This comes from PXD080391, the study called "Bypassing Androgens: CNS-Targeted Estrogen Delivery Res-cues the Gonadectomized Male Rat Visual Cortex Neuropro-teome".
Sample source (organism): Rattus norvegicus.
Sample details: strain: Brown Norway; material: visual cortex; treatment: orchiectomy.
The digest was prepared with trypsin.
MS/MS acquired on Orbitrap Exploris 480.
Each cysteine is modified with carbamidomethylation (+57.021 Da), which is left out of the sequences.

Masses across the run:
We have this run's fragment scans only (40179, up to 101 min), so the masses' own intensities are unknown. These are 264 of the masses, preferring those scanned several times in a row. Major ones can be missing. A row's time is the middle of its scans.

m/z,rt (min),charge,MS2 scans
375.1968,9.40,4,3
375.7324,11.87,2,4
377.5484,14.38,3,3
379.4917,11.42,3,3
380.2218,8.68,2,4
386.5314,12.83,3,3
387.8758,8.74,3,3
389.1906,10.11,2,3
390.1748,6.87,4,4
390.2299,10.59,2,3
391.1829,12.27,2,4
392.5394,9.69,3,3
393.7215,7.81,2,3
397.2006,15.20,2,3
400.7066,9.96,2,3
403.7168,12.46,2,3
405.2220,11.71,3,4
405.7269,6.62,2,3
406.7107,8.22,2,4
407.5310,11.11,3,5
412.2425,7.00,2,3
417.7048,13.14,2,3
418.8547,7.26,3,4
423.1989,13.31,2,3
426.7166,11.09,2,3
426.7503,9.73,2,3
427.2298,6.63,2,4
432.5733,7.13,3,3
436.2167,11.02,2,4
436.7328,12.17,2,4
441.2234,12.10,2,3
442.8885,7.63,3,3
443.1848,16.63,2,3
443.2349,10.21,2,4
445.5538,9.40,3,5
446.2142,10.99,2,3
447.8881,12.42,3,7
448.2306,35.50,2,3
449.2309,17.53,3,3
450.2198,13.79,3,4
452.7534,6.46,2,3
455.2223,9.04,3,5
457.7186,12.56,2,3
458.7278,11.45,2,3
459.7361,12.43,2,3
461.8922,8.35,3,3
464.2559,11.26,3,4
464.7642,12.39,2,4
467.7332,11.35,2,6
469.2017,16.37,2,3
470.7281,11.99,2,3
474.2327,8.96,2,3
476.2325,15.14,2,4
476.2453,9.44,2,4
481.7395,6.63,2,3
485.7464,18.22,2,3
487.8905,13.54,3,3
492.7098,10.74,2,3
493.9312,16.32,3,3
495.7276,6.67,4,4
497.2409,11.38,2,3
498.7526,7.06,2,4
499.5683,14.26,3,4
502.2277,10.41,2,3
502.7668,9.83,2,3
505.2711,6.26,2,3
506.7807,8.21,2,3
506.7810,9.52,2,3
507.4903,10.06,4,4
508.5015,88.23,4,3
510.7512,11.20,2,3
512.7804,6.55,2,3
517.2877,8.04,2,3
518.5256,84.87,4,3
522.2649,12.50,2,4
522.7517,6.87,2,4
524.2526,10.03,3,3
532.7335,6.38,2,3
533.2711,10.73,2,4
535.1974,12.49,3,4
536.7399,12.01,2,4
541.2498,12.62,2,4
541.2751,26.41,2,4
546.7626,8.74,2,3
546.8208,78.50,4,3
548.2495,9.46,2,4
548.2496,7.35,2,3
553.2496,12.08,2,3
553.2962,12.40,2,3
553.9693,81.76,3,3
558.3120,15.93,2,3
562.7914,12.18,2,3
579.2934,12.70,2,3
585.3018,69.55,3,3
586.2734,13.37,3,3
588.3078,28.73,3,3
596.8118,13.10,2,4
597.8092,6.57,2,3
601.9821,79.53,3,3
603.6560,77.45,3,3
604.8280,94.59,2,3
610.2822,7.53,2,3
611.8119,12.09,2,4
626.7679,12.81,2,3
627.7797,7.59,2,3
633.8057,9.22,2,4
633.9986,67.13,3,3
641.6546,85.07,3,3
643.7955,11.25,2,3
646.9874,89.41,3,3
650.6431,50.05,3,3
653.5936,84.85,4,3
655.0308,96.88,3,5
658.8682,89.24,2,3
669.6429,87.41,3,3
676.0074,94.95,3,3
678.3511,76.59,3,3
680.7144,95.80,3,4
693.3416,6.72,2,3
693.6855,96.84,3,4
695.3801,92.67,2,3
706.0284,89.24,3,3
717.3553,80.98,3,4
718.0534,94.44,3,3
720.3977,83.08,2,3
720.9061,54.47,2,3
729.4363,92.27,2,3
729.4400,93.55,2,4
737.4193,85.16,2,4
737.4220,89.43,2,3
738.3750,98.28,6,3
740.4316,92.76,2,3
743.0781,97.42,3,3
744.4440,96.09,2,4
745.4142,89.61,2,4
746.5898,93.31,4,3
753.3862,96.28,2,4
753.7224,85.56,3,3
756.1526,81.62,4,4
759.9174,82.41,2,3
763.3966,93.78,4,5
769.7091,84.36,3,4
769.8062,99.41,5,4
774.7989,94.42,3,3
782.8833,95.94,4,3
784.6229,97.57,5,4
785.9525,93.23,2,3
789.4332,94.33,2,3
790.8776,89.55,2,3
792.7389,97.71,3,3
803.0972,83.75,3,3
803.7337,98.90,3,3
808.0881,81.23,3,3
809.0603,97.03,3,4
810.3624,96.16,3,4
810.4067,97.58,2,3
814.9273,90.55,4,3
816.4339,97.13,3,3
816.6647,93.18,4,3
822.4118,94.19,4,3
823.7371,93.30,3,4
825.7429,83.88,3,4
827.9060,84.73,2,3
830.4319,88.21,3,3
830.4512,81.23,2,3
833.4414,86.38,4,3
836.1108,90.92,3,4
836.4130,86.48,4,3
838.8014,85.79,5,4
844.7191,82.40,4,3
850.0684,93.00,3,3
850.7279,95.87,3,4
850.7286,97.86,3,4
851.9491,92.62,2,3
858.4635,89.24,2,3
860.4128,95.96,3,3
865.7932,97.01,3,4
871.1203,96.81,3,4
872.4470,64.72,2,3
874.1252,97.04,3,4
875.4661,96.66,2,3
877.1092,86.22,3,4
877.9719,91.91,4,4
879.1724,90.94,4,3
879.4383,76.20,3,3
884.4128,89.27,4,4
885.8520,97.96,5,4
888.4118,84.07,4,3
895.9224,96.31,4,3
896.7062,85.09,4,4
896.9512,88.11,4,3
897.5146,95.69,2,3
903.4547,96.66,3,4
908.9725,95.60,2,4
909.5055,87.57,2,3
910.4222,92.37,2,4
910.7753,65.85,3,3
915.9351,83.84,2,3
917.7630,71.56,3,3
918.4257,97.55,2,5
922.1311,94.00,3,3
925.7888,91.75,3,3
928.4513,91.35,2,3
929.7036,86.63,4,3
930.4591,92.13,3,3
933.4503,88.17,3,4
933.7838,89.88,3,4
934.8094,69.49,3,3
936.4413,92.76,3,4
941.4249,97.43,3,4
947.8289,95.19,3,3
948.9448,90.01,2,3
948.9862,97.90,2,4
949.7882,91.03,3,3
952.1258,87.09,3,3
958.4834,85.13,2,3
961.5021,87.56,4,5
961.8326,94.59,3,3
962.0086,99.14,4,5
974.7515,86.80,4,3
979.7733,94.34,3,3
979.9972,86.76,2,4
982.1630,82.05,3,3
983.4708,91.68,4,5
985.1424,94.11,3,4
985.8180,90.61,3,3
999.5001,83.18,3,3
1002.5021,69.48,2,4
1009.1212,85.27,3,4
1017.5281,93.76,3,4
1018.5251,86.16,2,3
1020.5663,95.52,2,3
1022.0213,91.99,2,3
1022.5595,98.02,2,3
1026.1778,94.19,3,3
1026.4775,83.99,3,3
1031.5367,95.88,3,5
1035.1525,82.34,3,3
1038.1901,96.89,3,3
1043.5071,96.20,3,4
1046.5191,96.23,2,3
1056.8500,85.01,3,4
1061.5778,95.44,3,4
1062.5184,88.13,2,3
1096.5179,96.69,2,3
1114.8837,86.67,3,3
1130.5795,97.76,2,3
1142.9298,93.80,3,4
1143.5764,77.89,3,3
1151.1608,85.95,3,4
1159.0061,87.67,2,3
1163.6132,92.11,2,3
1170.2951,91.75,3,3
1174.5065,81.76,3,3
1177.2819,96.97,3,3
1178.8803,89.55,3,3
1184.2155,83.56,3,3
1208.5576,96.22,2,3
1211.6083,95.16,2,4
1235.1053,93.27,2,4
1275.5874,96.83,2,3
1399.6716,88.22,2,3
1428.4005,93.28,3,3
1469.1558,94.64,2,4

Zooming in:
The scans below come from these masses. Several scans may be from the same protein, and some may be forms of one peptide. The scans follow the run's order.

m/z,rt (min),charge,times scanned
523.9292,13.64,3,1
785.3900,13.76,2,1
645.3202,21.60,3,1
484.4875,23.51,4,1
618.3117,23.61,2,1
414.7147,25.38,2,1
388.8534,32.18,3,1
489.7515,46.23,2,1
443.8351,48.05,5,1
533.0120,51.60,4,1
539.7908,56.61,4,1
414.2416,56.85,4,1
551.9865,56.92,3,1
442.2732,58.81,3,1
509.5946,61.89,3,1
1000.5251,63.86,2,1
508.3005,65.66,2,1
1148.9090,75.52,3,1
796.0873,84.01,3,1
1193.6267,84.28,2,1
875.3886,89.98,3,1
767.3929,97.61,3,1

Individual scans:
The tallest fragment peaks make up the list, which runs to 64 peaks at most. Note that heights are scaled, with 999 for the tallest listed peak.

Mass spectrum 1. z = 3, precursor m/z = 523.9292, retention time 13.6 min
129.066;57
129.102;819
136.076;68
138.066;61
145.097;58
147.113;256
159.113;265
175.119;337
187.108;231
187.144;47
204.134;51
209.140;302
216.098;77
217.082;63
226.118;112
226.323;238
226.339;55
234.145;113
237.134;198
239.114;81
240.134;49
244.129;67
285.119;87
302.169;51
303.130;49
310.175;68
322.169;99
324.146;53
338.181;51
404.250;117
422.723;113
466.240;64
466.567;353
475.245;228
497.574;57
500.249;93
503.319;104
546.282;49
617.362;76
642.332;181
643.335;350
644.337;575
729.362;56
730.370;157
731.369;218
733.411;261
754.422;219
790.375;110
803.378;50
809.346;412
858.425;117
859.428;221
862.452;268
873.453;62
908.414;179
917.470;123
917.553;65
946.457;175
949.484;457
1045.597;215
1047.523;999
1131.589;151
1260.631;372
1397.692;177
Matched peaks: y10 (1260.631); y11 3+ (466.567); y1 (175.119); y11 (1397.692); y6-NH3 (730.370); y9 (1131.589); y12 3+ (500.249); a2 (145.097)
Possible identities: {"ATHEQQQSDRLTR": "high"}
From: MICOS complex subunit Mic25 (Chchd6, D4A7N1)
Probably co-isolated: KYHNVGLSK/2 at m/z 523.29, with y1 (147.113); y2 (234.145); y4 (404.250); y5 (503.319); y6 (617.362); b5 (642.332); y7 (754.422)

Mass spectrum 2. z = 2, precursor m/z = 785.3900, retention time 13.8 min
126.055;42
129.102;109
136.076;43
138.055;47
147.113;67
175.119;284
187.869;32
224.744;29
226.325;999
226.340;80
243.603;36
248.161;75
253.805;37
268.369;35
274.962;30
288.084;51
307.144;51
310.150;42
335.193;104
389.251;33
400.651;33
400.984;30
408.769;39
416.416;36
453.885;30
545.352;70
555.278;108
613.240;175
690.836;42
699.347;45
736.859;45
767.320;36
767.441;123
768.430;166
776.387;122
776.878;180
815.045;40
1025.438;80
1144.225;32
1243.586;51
Matched peaks: y1 (175.119); parent-NH3 2+ (776.878); parent-H2O 2+ (776.387); b9 (1025.438); y4 (545.352); y11 2+ (699.347); b3 (310.150); y11-NH3 2+ (690.836); y3 (389.251)
Possible identities: {"ATHEQQQSDRLTR": "high"}
From: MICOS complex subunit Mic25 (Chchd6, D4A7N1)

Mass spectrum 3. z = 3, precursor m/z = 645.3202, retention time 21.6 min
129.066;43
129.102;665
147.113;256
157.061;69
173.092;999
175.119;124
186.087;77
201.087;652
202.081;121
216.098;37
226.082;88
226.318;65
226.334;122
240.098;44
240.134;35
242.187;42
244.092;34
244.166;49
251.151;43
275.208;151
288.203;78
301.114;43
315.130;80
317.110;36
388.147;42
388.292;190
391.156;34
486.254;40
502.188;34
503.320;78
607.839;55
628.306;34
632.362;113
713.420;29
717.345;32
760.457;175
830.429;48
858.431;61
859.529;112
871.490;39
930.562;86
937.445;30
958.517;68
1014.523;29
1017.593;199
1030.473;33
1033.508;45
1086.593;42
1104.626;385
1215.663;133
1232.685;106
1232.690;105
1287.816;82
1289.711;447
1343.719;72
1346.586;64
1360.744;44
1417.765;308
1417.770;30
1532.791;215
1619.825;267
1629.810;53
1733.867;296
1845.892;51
Matched peaks: a2 (173.092); y1-H2O (129.102); b2 (201.087); y10 (1104.626); y13 (1417.765); y16 (1733.867); y15 (1619.825); y1 (147.113); y14 (1532.791); y9 (1017.593); y3 (388.292); y6 (760.457); y2 (275.208); y11-NH3 (1215.663); int NS (202.081); y5 (632.362); y7 (859.529); y11 (1232.685); int EN-H2O (226.082); y8 (930.562); b3 (315.130); y4 (503.320); int GQ (186.087); y12-NH3 (1343.719); y16-H2O 2+ (858.431); y11-H2O 2+ (607.839); y17-NH3 (1845.892); y12 (1360.744); int DGQ (301.114); int SDGQ (388.147); int LK (242.187); int KEDL (486.254); int QS (216.098); int NSD (317.110); int EN (244.092)
Possible identities: {"AENSDGQQSSAVKEDLKK": "very high"}
From: MICOS complex subunit Mic25 (Chchd6, D4A7N1)

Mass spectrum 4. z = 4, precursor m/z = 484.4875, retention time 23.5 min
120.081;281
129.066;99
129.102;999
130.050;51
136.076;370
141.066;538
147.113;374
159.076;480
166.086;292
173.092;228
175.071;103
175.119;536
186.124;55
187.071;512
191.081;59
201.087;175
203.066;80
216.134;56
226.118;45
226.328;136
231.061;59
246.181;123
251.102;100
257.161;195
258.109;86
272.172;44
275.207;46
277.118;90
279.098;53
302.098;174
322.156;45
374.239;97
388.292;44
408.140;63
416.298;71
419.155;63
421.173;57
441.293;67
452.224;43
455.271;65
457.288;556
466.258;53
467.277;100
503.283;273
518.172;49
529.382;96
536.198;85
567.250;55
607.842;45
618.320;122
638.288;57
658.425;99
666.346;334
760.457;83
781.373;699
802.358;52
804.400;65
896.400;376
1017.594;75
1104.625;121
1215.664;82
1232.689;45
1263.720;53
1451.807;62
Against scan 3, the neutral mass is about 0.98 Da heavier. The peaks in common include scan 3's b2, y1, y2, y3, y6, y9, y10 and y11.
Matched peaks: y1-H2O (129.102); y1 (147.113); a2 (173.092); b2 (201.087); y10 (1104.625); y6 (760.457); y11-NH3 (1215.664); y9 (1017.594); b5 (518.172); y2 (275.207); y11-H2O 2+ (607.842); y11 (1232.689); y3 (388.292)
Possible identities: {"AEN[Deamidated]SDGQQSSAVKEDLKK": "moderate"}
From: MICOS complex subunit Mic25 (Chchd6, D4A7N1), if the peptide is right

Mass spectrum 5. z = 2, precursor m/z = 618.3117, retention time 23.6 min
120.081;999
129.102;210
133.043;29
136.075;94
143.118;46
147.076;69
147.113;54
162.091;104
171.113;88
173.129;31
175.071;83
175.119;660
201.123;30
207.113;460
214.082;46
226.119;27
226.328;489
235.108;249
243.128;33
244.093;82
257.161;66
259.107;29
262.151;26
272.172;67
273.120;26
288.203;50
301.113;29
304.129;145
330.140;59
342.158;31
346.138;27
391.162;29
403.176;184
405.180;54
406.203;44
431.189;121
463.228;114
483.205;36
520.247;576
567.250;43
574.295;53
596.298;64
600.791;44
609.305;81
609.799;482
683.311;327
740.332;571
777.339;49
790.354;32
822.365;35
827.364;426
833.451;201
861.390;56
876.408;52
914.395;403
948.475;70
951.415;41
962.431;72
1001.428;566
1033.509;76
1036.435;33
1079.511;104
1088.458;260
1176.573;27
Matched peaks: y1 (175.119); parent-NH3 2+ (609.799); y9 (833.451); b3 (403.176); y11 (1079.511); parent-H2O 2+ (609.305); b10 (962.431); y10 (948.475); y2-NH3 (257.161); b9 (861.390); b8 (790.354)
Possible identities: {"RMDASASAATVR": "very high"}
From: Aflatoxin B1 aldehyde reductase member 2 (Akr7a2, Q8CG45)
Probably co-isolated: FSSSSGYGGGSSR/2 at m/z 618.27, with b2 (235.108); y2 (262.151); y4 (406.203); y5 (463.228); y6 (520.247); y7 (683.311); y8 (740.332); y9 (827.364); y10 (914.395); y11 (1001.428); y12 (1088.458)

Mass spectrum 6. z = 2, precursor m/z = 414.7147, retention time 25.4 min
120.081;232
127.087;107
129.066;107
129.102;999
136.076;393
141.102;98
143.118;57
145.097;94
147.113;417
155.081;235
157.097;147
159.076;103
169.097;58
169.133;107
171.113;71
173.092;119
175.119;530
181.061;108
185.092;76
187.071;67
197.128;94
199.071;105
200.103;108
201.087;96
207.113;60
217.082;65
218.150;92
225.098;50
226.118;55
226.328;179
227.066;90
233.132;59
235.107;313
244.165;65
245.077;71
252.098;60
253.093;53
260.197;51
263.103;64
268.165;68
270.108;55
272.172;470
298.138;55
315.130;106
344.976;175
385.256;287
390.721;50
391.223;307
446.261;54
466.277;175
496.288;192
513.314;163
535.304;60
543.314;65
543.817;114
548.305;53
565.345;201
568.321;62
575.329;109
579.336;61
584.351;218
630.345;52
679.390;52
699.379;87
Matched peaks: y1 (175.119); y2 (272.172); y3 (385.256); y5 (584.351); y4-NH3 (496.288); y4 (513.314); int DAQ (315.130); b2-H2O (227.066); y6 (699.379); b2 (245.077); a2 (217.082)
Possible identities: {"EDAQLPR": "very high"}
From: Smap2 protein (Smap2, B1WBX6)

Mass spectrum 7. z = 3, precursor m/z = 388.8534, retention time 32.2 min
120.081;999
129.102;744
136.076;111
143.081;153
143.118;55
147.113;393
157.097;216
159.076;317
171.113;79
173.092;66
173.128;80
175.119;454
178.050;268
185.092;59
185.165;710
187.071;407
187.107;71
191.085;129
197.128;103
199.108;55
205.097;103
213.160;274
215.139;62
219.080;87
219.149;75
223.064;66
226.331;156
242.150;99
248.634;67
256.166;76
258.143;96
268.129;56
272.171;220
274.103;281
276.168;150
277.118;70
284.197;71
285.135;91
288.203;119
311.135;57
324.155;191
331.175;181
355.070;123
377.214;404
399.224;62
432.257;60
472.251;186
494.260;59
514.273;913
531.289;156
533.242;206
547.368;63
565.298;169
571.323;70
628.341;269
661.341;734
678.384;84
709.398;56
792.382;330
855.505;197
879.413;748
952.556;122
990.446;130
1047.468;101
Matched peaks: Imm-F (120.081); y4 (514.273); y7 (879.413); a2 (129.102); y5 (661.341); y1 (175.119); int GE (187.071); y3 (377.214); y6 (792.382); int GE-CO (159.076); int GES (274.103); b2 (157.097); y9 2+ (533.242); y5 2+ (331.175); y2 (276.168); int SM-CO (191.085); y9-H2O (1047.468); a3 (258.143); int FH (285.135); int SM (219.080); y4-H2O 2+ (248.634); b3-H2O (268.129)
Possible identities: {"VGESMFHTTR": "very high"}
From: NADH dehydrogenase [ubiquinone] 1 alpha subcomplex subunit 13 (Yjefn3, A0ABK0LD16)

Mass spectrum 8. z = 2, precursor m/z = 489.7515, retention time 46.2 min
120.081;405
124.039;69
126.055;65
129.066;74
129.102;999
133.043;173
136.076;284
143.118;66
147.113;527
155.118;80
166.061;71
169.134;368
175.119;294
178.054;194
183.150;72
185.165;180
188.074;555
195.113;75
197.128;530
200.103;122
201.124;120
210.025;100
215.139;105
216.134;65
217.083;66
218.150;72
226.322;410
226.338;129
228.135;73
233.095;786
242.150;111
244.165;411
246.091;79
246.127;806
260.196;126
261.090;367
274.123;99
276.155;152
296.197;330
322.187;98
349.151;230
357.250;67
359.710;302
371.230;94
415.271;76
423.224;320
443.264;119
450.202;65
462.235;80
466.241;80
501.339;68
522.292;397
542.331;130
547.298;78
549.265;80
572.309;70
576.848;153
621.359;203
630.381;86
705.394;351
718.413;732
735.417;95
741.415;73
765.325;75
Matched peaks: y1-H2O (129.102); a2 (233.095); y6 (718.413); y1 (147.113); Imm-F (120.081); y4 (522.292); b2 (261.090); int PVV (296.197); y3 (423.224); y6 2+ (359.710); y5 (621.359); y2 (276.155); int PVVF (443.264); int PVVFE (572.309)
Possible identities: {"MEPVVFEK": "very high"}
From: Smap2 protein (Smap2, B1WBX6)

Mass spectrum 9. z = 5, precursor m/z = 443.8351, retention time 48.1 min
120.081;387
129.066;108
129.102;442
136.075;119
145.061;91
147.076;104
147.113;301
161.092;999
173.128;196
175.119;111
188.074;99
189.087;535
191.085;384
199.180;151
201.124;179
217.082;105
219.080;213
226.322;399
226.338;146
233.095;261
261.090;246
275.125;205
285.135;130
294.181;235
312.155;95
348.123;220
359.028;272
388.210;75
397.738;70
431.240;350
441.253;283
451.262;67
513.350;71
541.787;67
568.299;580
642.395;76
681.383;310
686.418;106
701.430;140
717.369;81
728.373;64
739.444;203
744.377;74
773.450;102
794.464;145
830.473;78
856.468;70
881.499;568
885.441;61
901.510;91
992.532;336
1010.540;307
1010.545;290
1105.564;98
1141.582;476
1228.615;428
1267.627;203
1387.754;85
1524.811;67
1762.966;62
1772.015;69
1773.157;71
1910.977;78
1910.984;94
Matched peaks: Imm-F (120.081); a2 (173.128); b2 (201.124); y6 (701.430); y1 (175.119); y8 (901.510); y13 (1387.754); y7 (830.473); y17-NH3 (1910.977); y4 (513.350); y14 (1524.811); y8 2+ (451.262)
Possible identities: {"LSSQQFHEAASKAESTIKPR": "high"}
From: MICOS complex subunit Mic25 (Chchd6, D4A7N1)
Probably co-isolated: TSMESLIHHFK/3 at m/z 443.89, with y1 (147.113); b2 (189.087); y2 (294.181); y3 (431.240); y4 (568.299); y5 (681.383); y6 (794.464); y7 (881.499); y8 (1010.540); y9 (1141.582); y10 (1228.615)

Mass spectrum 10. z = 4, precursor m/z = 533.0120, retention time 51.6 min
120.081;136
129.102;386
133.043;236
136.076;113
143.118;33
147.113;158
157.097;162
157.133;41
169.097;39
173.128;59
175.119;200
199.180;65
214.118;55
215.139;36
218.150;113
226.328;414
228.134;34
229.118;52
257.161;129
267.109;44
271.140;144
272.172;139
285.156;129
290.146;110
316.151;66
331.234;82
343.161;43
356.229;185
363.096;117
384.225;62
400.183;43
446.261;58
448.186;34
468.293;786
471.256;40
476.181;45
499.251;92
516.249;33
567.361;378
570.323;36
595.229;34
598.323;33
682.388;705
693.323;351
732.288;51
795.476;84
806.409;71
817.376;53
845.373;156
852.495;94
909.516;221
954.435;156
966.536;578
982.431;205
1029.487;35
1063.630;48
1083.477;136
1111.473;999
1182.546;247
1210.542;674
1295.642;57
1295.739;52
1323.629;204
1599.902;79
Matched peaks: b8 (1111.473); b9 (1210.542); y1-H2O (129.102); y6 (693.323); a9 (1182.546); a1 (133.043); b7 (982.431); b10 (1323.629); y1 (147.113); a7 (954.435); b6 (845.373); a8 (1083.477); int CSD (363.096); Imm-Y (136.076); y2 (218.150); y3 (331.234); y7 (806.409); int SDL (316.151); y4 (446.261); a6 (817.376); b5 (732.288); int LCSD (476.181); b4 (595.229)
Possible identities: {"CYRDHLHEVLLCSDLAK": "very high"}
From: MICOS complex subunit Mic25 (Chchd6, D4A7N1)
Probably co-isolated: VGGGIDVPVPR/2 at m/z 533.31, with b2 (157.097); y1 (175.119); b3 (214.118); b4 (271.140); y2 (272.172); b5 (384.225); y4 (468.293); b6 (499.251); y5 (567.361); b7 (598.323); y6 (682.388); y7 (795.476); y8 (852.495); y9 (909.516); y10 (966.536)

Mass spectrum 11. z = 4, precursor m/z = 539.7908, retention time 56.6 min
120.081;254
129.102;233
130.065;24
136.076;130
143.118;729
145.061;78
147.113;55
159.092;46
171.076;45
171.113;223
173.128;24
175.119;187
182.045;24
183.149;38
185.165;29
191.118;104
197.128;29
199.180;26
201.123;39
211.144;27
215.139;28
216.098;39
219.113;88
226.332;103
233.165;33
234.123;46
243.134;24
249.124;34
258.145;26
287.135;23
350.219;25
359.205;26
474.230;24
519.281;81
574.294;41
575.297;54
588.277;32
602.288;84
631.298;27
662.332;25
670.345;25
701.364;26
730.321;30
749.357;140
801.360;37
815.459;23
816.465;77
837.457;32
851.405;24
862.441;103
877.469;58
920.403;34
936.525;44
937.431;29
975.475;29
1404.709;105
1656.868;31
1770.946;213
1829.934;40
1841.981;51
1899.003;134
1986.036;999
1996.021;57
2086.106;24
Matched peaks: y19 (1986.036); a2 (143.118); b2 (171.113); y16 (1770.946); y1 (175.119); y18 (1899.003); y13 (1404.709); y4 (519.281); int SG (145.061); y16-NH3 2+ (877.469); y10 2+ (575.297); y17 (1841.981); int SGA (216.098); int TV (201.123); int PL-CO (183.149); y8-NH3 (920.403); y15 2+ (837.457); y15-NH3 (1656.868); y8 (937.431); y5-NH3 (631.298); int PL (211.144); b3 (258.145); int TV-CO (173.128)
Possible identities: {"AVSGAPLRPGTVLGTMEMGRR": "very high"}
From: Aflatoxin B1 aldehyde reductase member 2 (Akr7a2, Q8CG45)

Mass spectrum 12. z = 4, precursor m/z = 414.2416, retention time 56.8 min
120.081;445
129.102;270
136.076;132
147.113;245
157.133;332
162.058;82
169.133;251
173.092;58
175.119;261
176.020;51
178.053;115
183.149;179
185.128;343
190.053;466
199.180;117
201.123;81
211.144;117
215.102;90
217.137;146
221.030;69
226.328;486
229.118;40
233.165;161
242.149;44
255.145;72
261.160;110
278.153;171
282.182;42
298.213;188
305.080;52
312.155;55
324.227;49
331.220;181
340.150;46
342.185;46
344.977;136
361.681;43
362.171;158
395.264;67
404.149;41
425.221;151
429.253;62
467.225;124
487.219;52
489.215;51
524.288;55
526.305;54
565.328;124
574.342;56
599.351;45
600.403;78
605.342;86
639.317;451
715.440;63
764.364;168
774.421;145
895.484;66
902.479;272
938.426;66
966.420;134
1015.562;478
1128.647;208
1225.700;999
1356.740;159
Matched peaks: y10 (1225.700); y8 (1015.562); b2 (185.128); a2 (157.133); y7 (902.479); y1 (175.119); y9 (1128.647); b3 (298.213); y2 (331.220); y11 (1356.740); y6 (774.421); b4 (429.253); y4 (574.342); b5 (526.305); int PLL (324.227); int LMP (342.185)
Possible identities: {"IALMPLLQAEKDRR": "very high"}
From: NADH dehydrogenase [ubiquinone] 1 alpha subcomplex subunit 13 (Yjefn3, A0ABK0LD16)

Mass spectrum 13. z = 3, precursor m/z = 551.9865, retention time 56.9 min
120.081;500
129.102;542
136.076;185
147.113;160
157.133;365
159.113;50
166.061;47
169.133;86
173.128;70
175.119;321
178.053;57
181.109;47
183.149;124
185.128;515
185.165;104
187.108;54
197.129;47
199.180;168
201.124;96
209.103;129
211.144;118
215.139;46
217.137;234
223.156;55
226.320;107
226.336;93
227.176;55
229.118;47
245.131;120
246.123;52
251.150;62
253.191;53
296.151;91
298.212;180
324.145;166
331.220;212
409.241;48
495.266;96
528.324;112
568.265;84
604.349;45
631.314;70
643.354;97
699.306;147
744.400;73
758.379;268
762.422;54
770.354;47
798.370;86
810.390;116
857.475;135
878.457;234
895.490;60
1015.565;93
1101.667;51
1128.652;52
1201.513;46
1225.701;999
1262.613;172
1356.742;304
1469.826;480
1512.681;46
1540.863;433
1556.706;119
Same neutral mass as scan 12, at another charge and at about the same time. The peaks in common include that scan's b2, b3, y1, y2, y8, y9, y10 and y11.
Matched peaks: y10 (1225.701); b2 (185.128); y12 (1469.826); y13 (1540.863); a2 (157.133); y1 (175.119); y11 (1356.742); int LM-CO (217.137); y2 (331.220); b3 (298.212); int LL-CO (199.180); int PL-CO (183.149); int LM (245.131); int PL (211.144); y8 (1015.565); int LL (227.176); y13-NH3 2+ (762.422); y9 (1128.652); y10-H2O 2+ (604.349)
Possible identities: {"IALMPLLQAEKDRR": "very high"}
From: NADH dehydrogenase [ubiquinone] 1 alpha subcomplex subunit 13 (Yjefn3, A0ABK0LD16)

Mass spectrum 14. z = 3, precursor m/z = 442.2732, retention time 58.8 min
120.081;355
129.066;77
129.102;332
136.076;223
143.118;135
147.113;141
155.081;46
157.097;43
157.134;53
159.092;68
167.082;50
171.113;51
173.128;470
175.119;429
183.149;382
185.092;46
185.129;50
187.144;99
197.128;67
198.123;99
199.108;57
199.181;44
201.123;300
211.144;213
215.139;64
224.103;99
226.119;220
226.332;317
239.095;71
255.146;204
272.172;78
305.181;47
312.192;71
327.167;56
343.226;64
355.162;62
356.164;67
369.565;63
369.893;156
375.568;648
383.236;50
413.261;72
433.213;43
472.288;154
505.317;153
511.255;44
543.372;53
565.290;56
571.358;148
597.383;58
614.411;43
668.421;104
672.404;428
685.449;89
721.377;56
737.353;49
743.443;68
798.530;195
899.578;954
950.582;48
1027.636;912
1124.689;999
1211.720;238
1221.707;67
Matched peaks: y10 (1124.689); y8 (899.578); y9 (1027.636); y10 3+ (375.568); a2 (173.128); y1 (175.119); b2 (201.123); y11 (1211.720); int PQ (226.119); y7 (798.530); y9-H2O 2+ (505.317); y6-NH3 (668.421); int TL-CO (187.144); int PQ-CO (198.123); y6 (685.449); y3-NH3 (413.261); int TL-H2O (197.128); y6 2+ (343.226); int TL (215.139); y5-NH3 (597.383); int PQT (327.167); int LA-CO (157.134); y4 (543.372); int LA (185.129); int SP-H2O (167.082); int SP (185.092); y5 (614.411); int SP-CO (157.097)
Possible identities: {"LSPQTLAAIVRR": "very high"}
From: Grancalcin (Gca, D3ZYI0)

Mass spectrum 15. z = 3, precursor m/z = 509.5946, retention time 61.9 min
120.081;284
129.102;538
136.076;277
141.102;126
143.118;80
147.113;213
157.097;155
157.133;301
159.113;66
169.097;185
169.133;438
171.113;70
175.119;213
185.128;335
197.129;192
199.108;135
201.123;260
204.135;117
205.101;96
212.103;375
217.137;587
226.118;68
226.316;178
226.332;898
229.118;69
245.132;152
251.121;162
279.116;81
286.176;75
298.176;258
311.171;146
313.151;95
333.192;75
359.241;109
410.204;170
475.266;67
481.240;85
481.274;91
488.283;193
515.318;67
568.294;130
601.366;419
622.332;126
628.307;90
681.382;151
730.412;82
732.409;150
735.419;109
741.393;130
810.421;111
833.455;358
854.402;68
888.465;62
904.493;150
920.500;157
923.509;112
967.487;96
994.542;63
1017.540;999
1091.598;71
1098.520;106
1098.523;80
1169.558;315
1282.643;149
Matched peaks: a2 (217.137); y1-H2O (129.102); y10 (1169.558); Imm-Y (136.076); y1 (147.113); b2 (245.132); y11 (1282.643); y2 (204.135); y8 (967.487); y9 (1098.523); y7 (854.402)
Possible identities: {"IMIAMLDRDYTGK": "very high"}
From: Grancalcin (Gca, D3ZYI0)
Probably co-isolated: KISSVQSIVPALEIANAHR/4 at m/z 509.04, with y1 (175.119); b5 (515.318); y5 (568.294); y6 (681.382); b7 (730.412); y7 (810.421); y8 (923.509); y9 (994.542); y10 (1091.598)

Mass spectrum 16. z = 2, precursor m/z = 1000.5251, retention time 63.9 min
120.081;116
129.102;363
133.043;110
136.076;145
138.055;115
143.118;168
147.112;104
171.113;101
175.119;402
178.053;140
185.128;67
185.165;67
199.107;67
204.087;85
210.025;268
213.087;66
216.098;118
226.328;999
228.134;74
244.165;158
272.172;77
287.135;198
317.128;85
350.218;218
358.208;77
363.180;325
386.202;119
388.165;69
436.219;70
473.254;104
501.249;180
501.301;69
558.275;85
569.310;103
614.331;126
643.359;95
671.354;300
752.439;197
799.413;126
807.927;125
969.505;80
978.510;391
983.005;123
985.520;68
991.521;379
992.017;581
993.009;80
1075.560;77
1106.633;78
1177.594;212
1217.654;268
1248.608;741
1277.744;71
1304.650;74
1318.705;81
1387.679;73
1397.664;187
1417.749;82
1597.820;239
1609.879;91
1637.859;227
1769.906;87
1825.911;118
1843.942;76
Compared with scan 11, this peptide measures about 156.10 Da lighter. The peaks in common include scan 11's b2 and y1. Shifted by that mass: scan 11's y4 to 363.180 (y3 here), y13 to 1248.608 (y12 here).
Matched peaks: y12 (1248.608); parent-NH3 2+ (992.017); y1 (175.119); parent-H2O 2+ (991.521); y3 (363.180); y15-NH3 (1597.820); b17 (1637.859); b8 (752.439); a2 (143.118); y15-NH3 2+ (799.413); y15 2+ (807.927); b5 (386.202); int SGA (216.098); b19 (1825.911); b2 (171.113); a17 (1609.879); b12 (1106.633); a5 (358.208); y13-NH3 (1387.679)
Possible identities: {"AVSGAPLRPGTVLGTMEMGR": "high"}
From: Aflatoxin B1 aldehyde reductase member 2 (Akr7a2, Q8CG45)

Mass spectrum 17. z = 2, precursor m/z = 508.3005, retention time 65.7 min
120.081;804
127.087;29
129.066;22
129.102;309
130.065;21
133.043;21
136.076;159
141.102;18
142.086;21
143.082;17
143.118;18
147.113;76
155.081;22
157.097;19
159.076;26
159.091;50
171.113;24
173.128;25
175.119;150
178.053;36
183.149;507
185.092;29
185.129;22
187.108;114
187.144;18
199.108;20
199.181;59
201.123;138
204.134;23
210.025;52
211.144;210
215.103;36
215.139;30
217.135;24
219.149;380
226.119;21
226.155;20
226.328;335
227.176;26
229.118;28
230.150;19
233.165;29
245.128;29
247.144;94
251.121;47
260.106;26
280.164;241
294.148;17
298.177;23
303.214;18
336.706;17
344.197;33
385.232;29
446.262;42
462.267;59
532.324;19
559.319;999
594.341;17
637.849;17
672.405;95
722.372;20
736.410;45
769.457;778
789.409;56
Matched peaks: y5 (559.319); Imm-F (120.081); y7 (769.457); int PL-CO (183.149); a2 (219.149); y5 2+ (280.164); int PL (211.144); y1 (175.119); int SL (201.123); y6 (672.405); b2 (247.144); y4 (462.267); b3 (344.197); y7 2+ (385.232); int PS (185.092); y2-NH3 (245.128); int SL-CO (173.128); int LPS (298.177); int PS-CO (157.097); y6 2+ (336.706)
Possible identities: {"VFPLPSLSR": "very high"}
From: NADH dehydrogenase [ubiquinone] 1 alpha subcomplex subunit 13 (Yjefn3, A0ABK0LD16)

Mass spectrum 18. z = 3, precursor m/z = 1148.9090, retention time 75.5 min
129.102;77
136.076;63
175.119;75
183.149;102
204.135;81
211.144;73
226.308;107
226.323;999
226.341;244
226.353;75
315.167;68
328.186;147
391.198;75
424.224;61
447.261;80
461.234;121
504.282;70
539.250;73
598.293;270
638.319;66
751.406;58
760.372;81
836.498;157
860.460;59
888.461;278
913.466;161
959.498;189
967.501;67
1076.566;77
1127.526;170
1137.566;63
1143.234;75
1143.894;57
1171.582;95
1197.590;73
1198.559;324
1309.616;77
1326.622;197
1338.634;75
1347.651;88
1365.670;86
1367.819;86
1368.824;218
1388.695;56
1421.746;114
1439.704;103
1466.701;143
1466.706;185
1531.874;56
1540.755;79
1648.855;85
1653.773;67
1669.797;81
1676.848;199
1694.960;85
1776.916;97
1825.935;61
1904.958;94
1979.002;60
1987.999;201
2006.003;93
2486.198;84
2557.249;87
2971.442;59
Matched peaks: y10 (1198.559); b7 (888.461); y5 (598.293); b18-H2O (1987.999); b15 (1676.848); y11 (1326.622); b8 (959.498); b13 (1466.706); y9 (1127.526); b3 (328.186); y4 (461.234); y12 (1439.704); int PI-CO (183.149); b10 (1171.582); b17 (1904.958); b18 (2006.003); y24 2+ (1347.651); y23 (2557.249); b12 (1365.670); a15 (1648.855); y22 (2486.198); y14 (1669.797); y2 (204.135); y13 (1540.755); y1-H2O (129.102); parent-NH3 3+ (1143.234); int DLFY (539.250); int PI (211.144); y3-H2O (315.167); y8 (967.501); b5 (638.319); Imm-Y (136.076); y20 2+ (1137.566); int LFY (424.224); y17 (1979.002); b6 (751.406)
Possible identities: {"VDLFYLHAPDHGTPIVETLQACQQLHQEGK": "very high"}
From: Aflatoxin B1 aldehyde reductase member 2 (Akr7a2, Q8CG45)

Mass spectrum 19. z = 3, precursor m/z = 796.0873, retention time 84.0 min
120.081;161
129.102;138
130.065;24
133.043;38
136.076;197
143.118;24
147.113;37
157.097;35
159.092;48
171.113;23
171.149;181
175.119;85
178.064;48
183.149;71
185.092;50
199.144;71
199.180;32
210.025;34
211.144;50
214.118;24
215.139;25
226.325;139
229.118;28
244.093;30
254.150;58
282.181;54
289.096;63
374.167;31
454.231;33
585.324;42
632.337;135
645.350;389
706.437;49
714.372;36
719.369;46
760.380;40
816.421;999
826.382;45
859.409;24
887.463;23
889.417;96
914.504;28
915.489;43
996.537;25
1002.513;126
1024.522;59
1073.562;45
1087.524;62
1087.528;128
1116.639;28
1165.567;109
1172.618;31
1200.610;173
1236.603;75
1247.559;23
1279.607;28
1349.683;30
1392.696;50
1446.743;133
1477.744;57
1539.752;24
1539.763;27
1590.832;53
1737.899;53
Matched peaks: y8 (816.421); b11 (1200.610); y6 (632.337); b10 (1087.528); y10 (1002.513); y1 (175.119); b17-NH3 (1737.899); y7 (719.369); y11 (1073.562); y9 (915.489); b4 (374.167); a11 (1172.618); b8 (859.409)
Possible identities: {"TSNALEKDLDLLASVPSPSSVSR": "very high"}
From: Smap2 protein (Smap2, B1WBX6)

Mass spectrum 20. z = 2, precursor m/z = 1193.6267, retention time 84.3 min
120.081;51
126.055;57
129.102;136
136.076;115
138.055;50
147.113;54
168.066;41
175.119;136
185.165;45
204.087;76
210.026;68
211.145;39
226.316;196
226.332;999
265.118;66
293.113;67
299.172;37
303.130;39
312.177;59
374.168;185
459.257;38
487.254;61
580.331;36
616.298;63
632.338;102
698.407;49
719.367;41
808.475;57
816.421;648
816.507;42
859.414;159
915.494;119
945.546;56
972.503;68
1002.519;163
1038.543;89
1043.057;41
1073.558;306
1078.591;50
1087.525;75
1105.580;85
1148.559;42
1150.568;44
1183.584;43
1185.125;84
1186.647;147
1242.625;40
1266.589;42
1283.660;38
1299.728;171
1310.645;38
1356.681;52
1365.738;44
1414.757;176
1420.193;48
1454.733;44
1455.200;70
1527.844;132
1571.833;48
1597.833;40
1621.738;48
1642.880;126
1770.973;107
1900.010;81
Same neutral mass as scan 19, at another charge and at about the same time. Recurring here: scan 19's b10, y1, y6, y7, y8, y9, y10 and y11.
Matched peaks: y8 (816.421); y11 (1073.558); b4 (374.168); y14 (1414.757); y13 (1299.728); y10 (1002.519); b8 (859.414); y12 (1186.647); y1 (175.119); y15 (1527.844); y16 (1642.880); y9 (915.494); y17 (1770.973); y6 (632.338); parent-NH3 2+ (1185.125); y18 (1900.010); b10 (1087.525); b9 (972.503); b6 (616.298); b5 (487.254); b14-NH3 (1454.733); b11-NH3 (1183.584); y7 (719.367); b3 (303.130); a5 (459.257); int NAL (299.172)
Possible identities: {"TSNALEKDLDLLASVPSPSSVSR": "very high"}
From: Smap2 protein (Smap2, B1WBX6)

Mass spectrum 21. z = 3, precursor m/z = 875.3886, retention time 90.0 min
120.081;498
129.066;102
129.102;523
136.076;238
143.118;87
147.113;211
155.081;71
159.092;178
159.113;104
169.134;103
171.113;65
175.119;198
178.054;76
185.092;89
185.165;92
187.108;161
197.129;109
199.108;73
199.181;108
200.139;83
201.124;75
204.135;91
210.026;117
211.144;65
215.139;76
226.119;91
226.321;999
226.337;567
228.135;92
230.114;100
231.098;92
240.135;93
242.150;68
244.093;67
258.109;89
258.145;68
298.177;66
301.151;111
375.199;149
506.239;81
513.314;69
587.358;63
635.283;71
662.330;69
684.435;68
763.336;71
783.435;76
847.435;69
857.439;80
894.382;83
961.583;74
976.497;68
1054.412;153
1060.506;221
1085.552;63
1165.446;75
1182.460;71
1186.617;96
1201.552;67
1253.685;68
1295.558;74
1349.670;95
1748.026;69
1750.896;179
Matched peaks: y1-H2O (129.102); y1 (147.113); Imm-W (159.092); b2 (187.108); y9 (1054.412); y4 (375.199); b3 (301.151); a2 (159.113); y2 (204.135); y8 (894.382); y5 (506.239); y10-NH3 (1165.446); y11 (1295.558); y6 (635.283); y7 (763.336); y10 (1182.460); b10 (1201.552)
Possible identities: {"SVNLDQWTQEQIQCMQEMGNGK": "very high"}
From: Smap2 protein (Smap2, B1WBX6)

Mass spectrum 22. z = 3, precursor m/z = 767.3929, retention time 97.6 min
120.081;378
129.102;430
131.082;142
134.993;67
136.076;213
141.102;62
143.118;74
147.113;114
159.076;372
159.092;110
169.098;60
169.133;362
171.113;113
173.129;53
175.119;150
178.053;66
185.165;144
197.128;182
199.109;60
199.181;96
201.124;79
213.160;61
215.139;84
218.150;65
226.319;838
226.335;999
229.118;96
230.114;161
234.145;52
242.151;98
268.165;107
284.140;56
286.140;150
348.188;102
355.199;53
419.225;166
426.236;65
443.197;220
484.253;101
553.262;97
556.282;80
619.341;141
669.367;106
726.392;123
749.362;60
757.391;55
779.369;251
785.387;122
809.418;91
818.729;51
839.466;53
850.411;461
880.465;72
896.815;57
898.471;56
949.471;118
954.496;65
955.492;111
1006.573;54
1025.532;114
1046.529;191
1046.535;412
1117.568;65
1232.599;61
Matched peaks: y8 (850.411); y1-H2O (129.102); b2 (159.076); y7 (779.369); int PVMD (443.197); y10 (1046.529); y4 (419.225); b3 (230.114); int GLD (286.140); a2 (131.082); y6 (619.341); b8 (785.387); y9 (949.471); y1 (147.113); b10 (955.492); int APV (268.165); int PVMDLL (669.367); y3 (348.188); int PVMDL (556.282); b9-H2O (880.465); b5 (426.236); y11 (1117.568); y12 (1232.599); b9 (898.471); a8 (757.391); y2 (234.145)
Possible identities: {"SAAPVMDLLGLDAPVACSIANSK": "very high"}
From: Smap2 protein (Smap2, B1WBX6)

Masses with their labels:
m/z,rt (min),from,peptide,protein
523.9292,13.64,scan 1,ATHEQQQSDRLTR,Chchd6
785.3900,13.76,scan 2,ATHEQQQSDRLTR,Chchd6
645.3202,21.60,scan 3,AENSDGQQSSAVKEDLKK,Chchd6
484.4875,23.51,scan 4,AEN[Deamidated]SDGQQSSAVKEDLKK (uncertain),"Chchd6, if the peptide is right"
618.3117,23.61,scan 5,RMDASASAATVR,Akr7a2
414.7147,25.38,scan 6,EDAQLPR,Smap2
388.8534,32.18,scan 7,VGESMFHTTR,Yjefn3
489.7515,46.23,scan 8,MEPVVFEK,Smap2
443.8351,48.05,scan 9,LSSQQFHEAASKAESTIKPR,Chchd6
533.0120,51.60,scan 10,CYRDHLHEVLLCSDLAK,Chchd6
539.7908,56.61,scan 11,AVSGAPLRPGTVLGTMEMGRR,Akr7a2
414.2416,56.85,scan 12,IALMPLLQAEKDRR,Yjefn3
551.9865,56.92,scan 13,IALMPLLQAEKDRR,Yjefn3
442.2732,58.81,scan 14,LSPQTLAAIVRR,Gca
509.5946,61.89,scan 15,IMIAMLDRDYTGK,Gca
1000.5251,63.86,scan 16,AVSGAPLRPGTVLGTMEMGR,Akr7a2
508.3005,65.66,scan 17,VFPLPSLSR,Yjefn3
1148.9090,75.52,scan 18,VDLFYLHAPDHGTPIVETLQACQQLHQEGK,Akr7a2
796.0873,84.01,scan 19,TSNALEKDLDLLASVPSPSSVSR,Smap2
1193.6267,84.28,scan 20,TSNALEKDLDLLASVPSPSSVSR,Smap2
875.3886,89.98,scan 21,SVNLDQWTQEQIQCMQEMGNGK,Smap2
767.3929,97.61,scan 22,SAAPVMDLLGLDAPVACSIANSK,Smap2

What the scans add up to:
- Scans 1, 2, 3, 9 and 10: 4 peptides of MICOS complex subunit Mic25 (Chchd6, D4A7N1). These scans cover residues 100-117, 153-165, 198-217 and 233-249 of its 261 residues. Scan 4 may belong here too.
- Scans 5, 11, 16 and 18: 4 peptides of Aflatoxin B1 aldehyde reductase member 2 (Akr7a2, Q8CG45). These scans cover residues 38-69 and 143-172 of its 367 residues.
- Scans 6, 8, 19, 20, 21 and 22: 5 peptides of Smap2 protein (Smap2, B1WBX6). These scans cover residues 67-88, 153-160, 168-174 and 180-225 of its 428 residues.
- Scans 7, 12, 13 and 17: 3 peptides of NADH dehydrogenase [ubiquinone] 1 alpha subcomplex subunit 13 (Yjefn3, A0ABK0LD16). These scans cover residues 69-82, 106-115 and 179-187 of its 312 residues.
- Scans 14 and 15: 2 peptides of Grancalcin (Gca, D3ZYI0). These scans cover residues 99-111 and 158-169 of its 353 residues.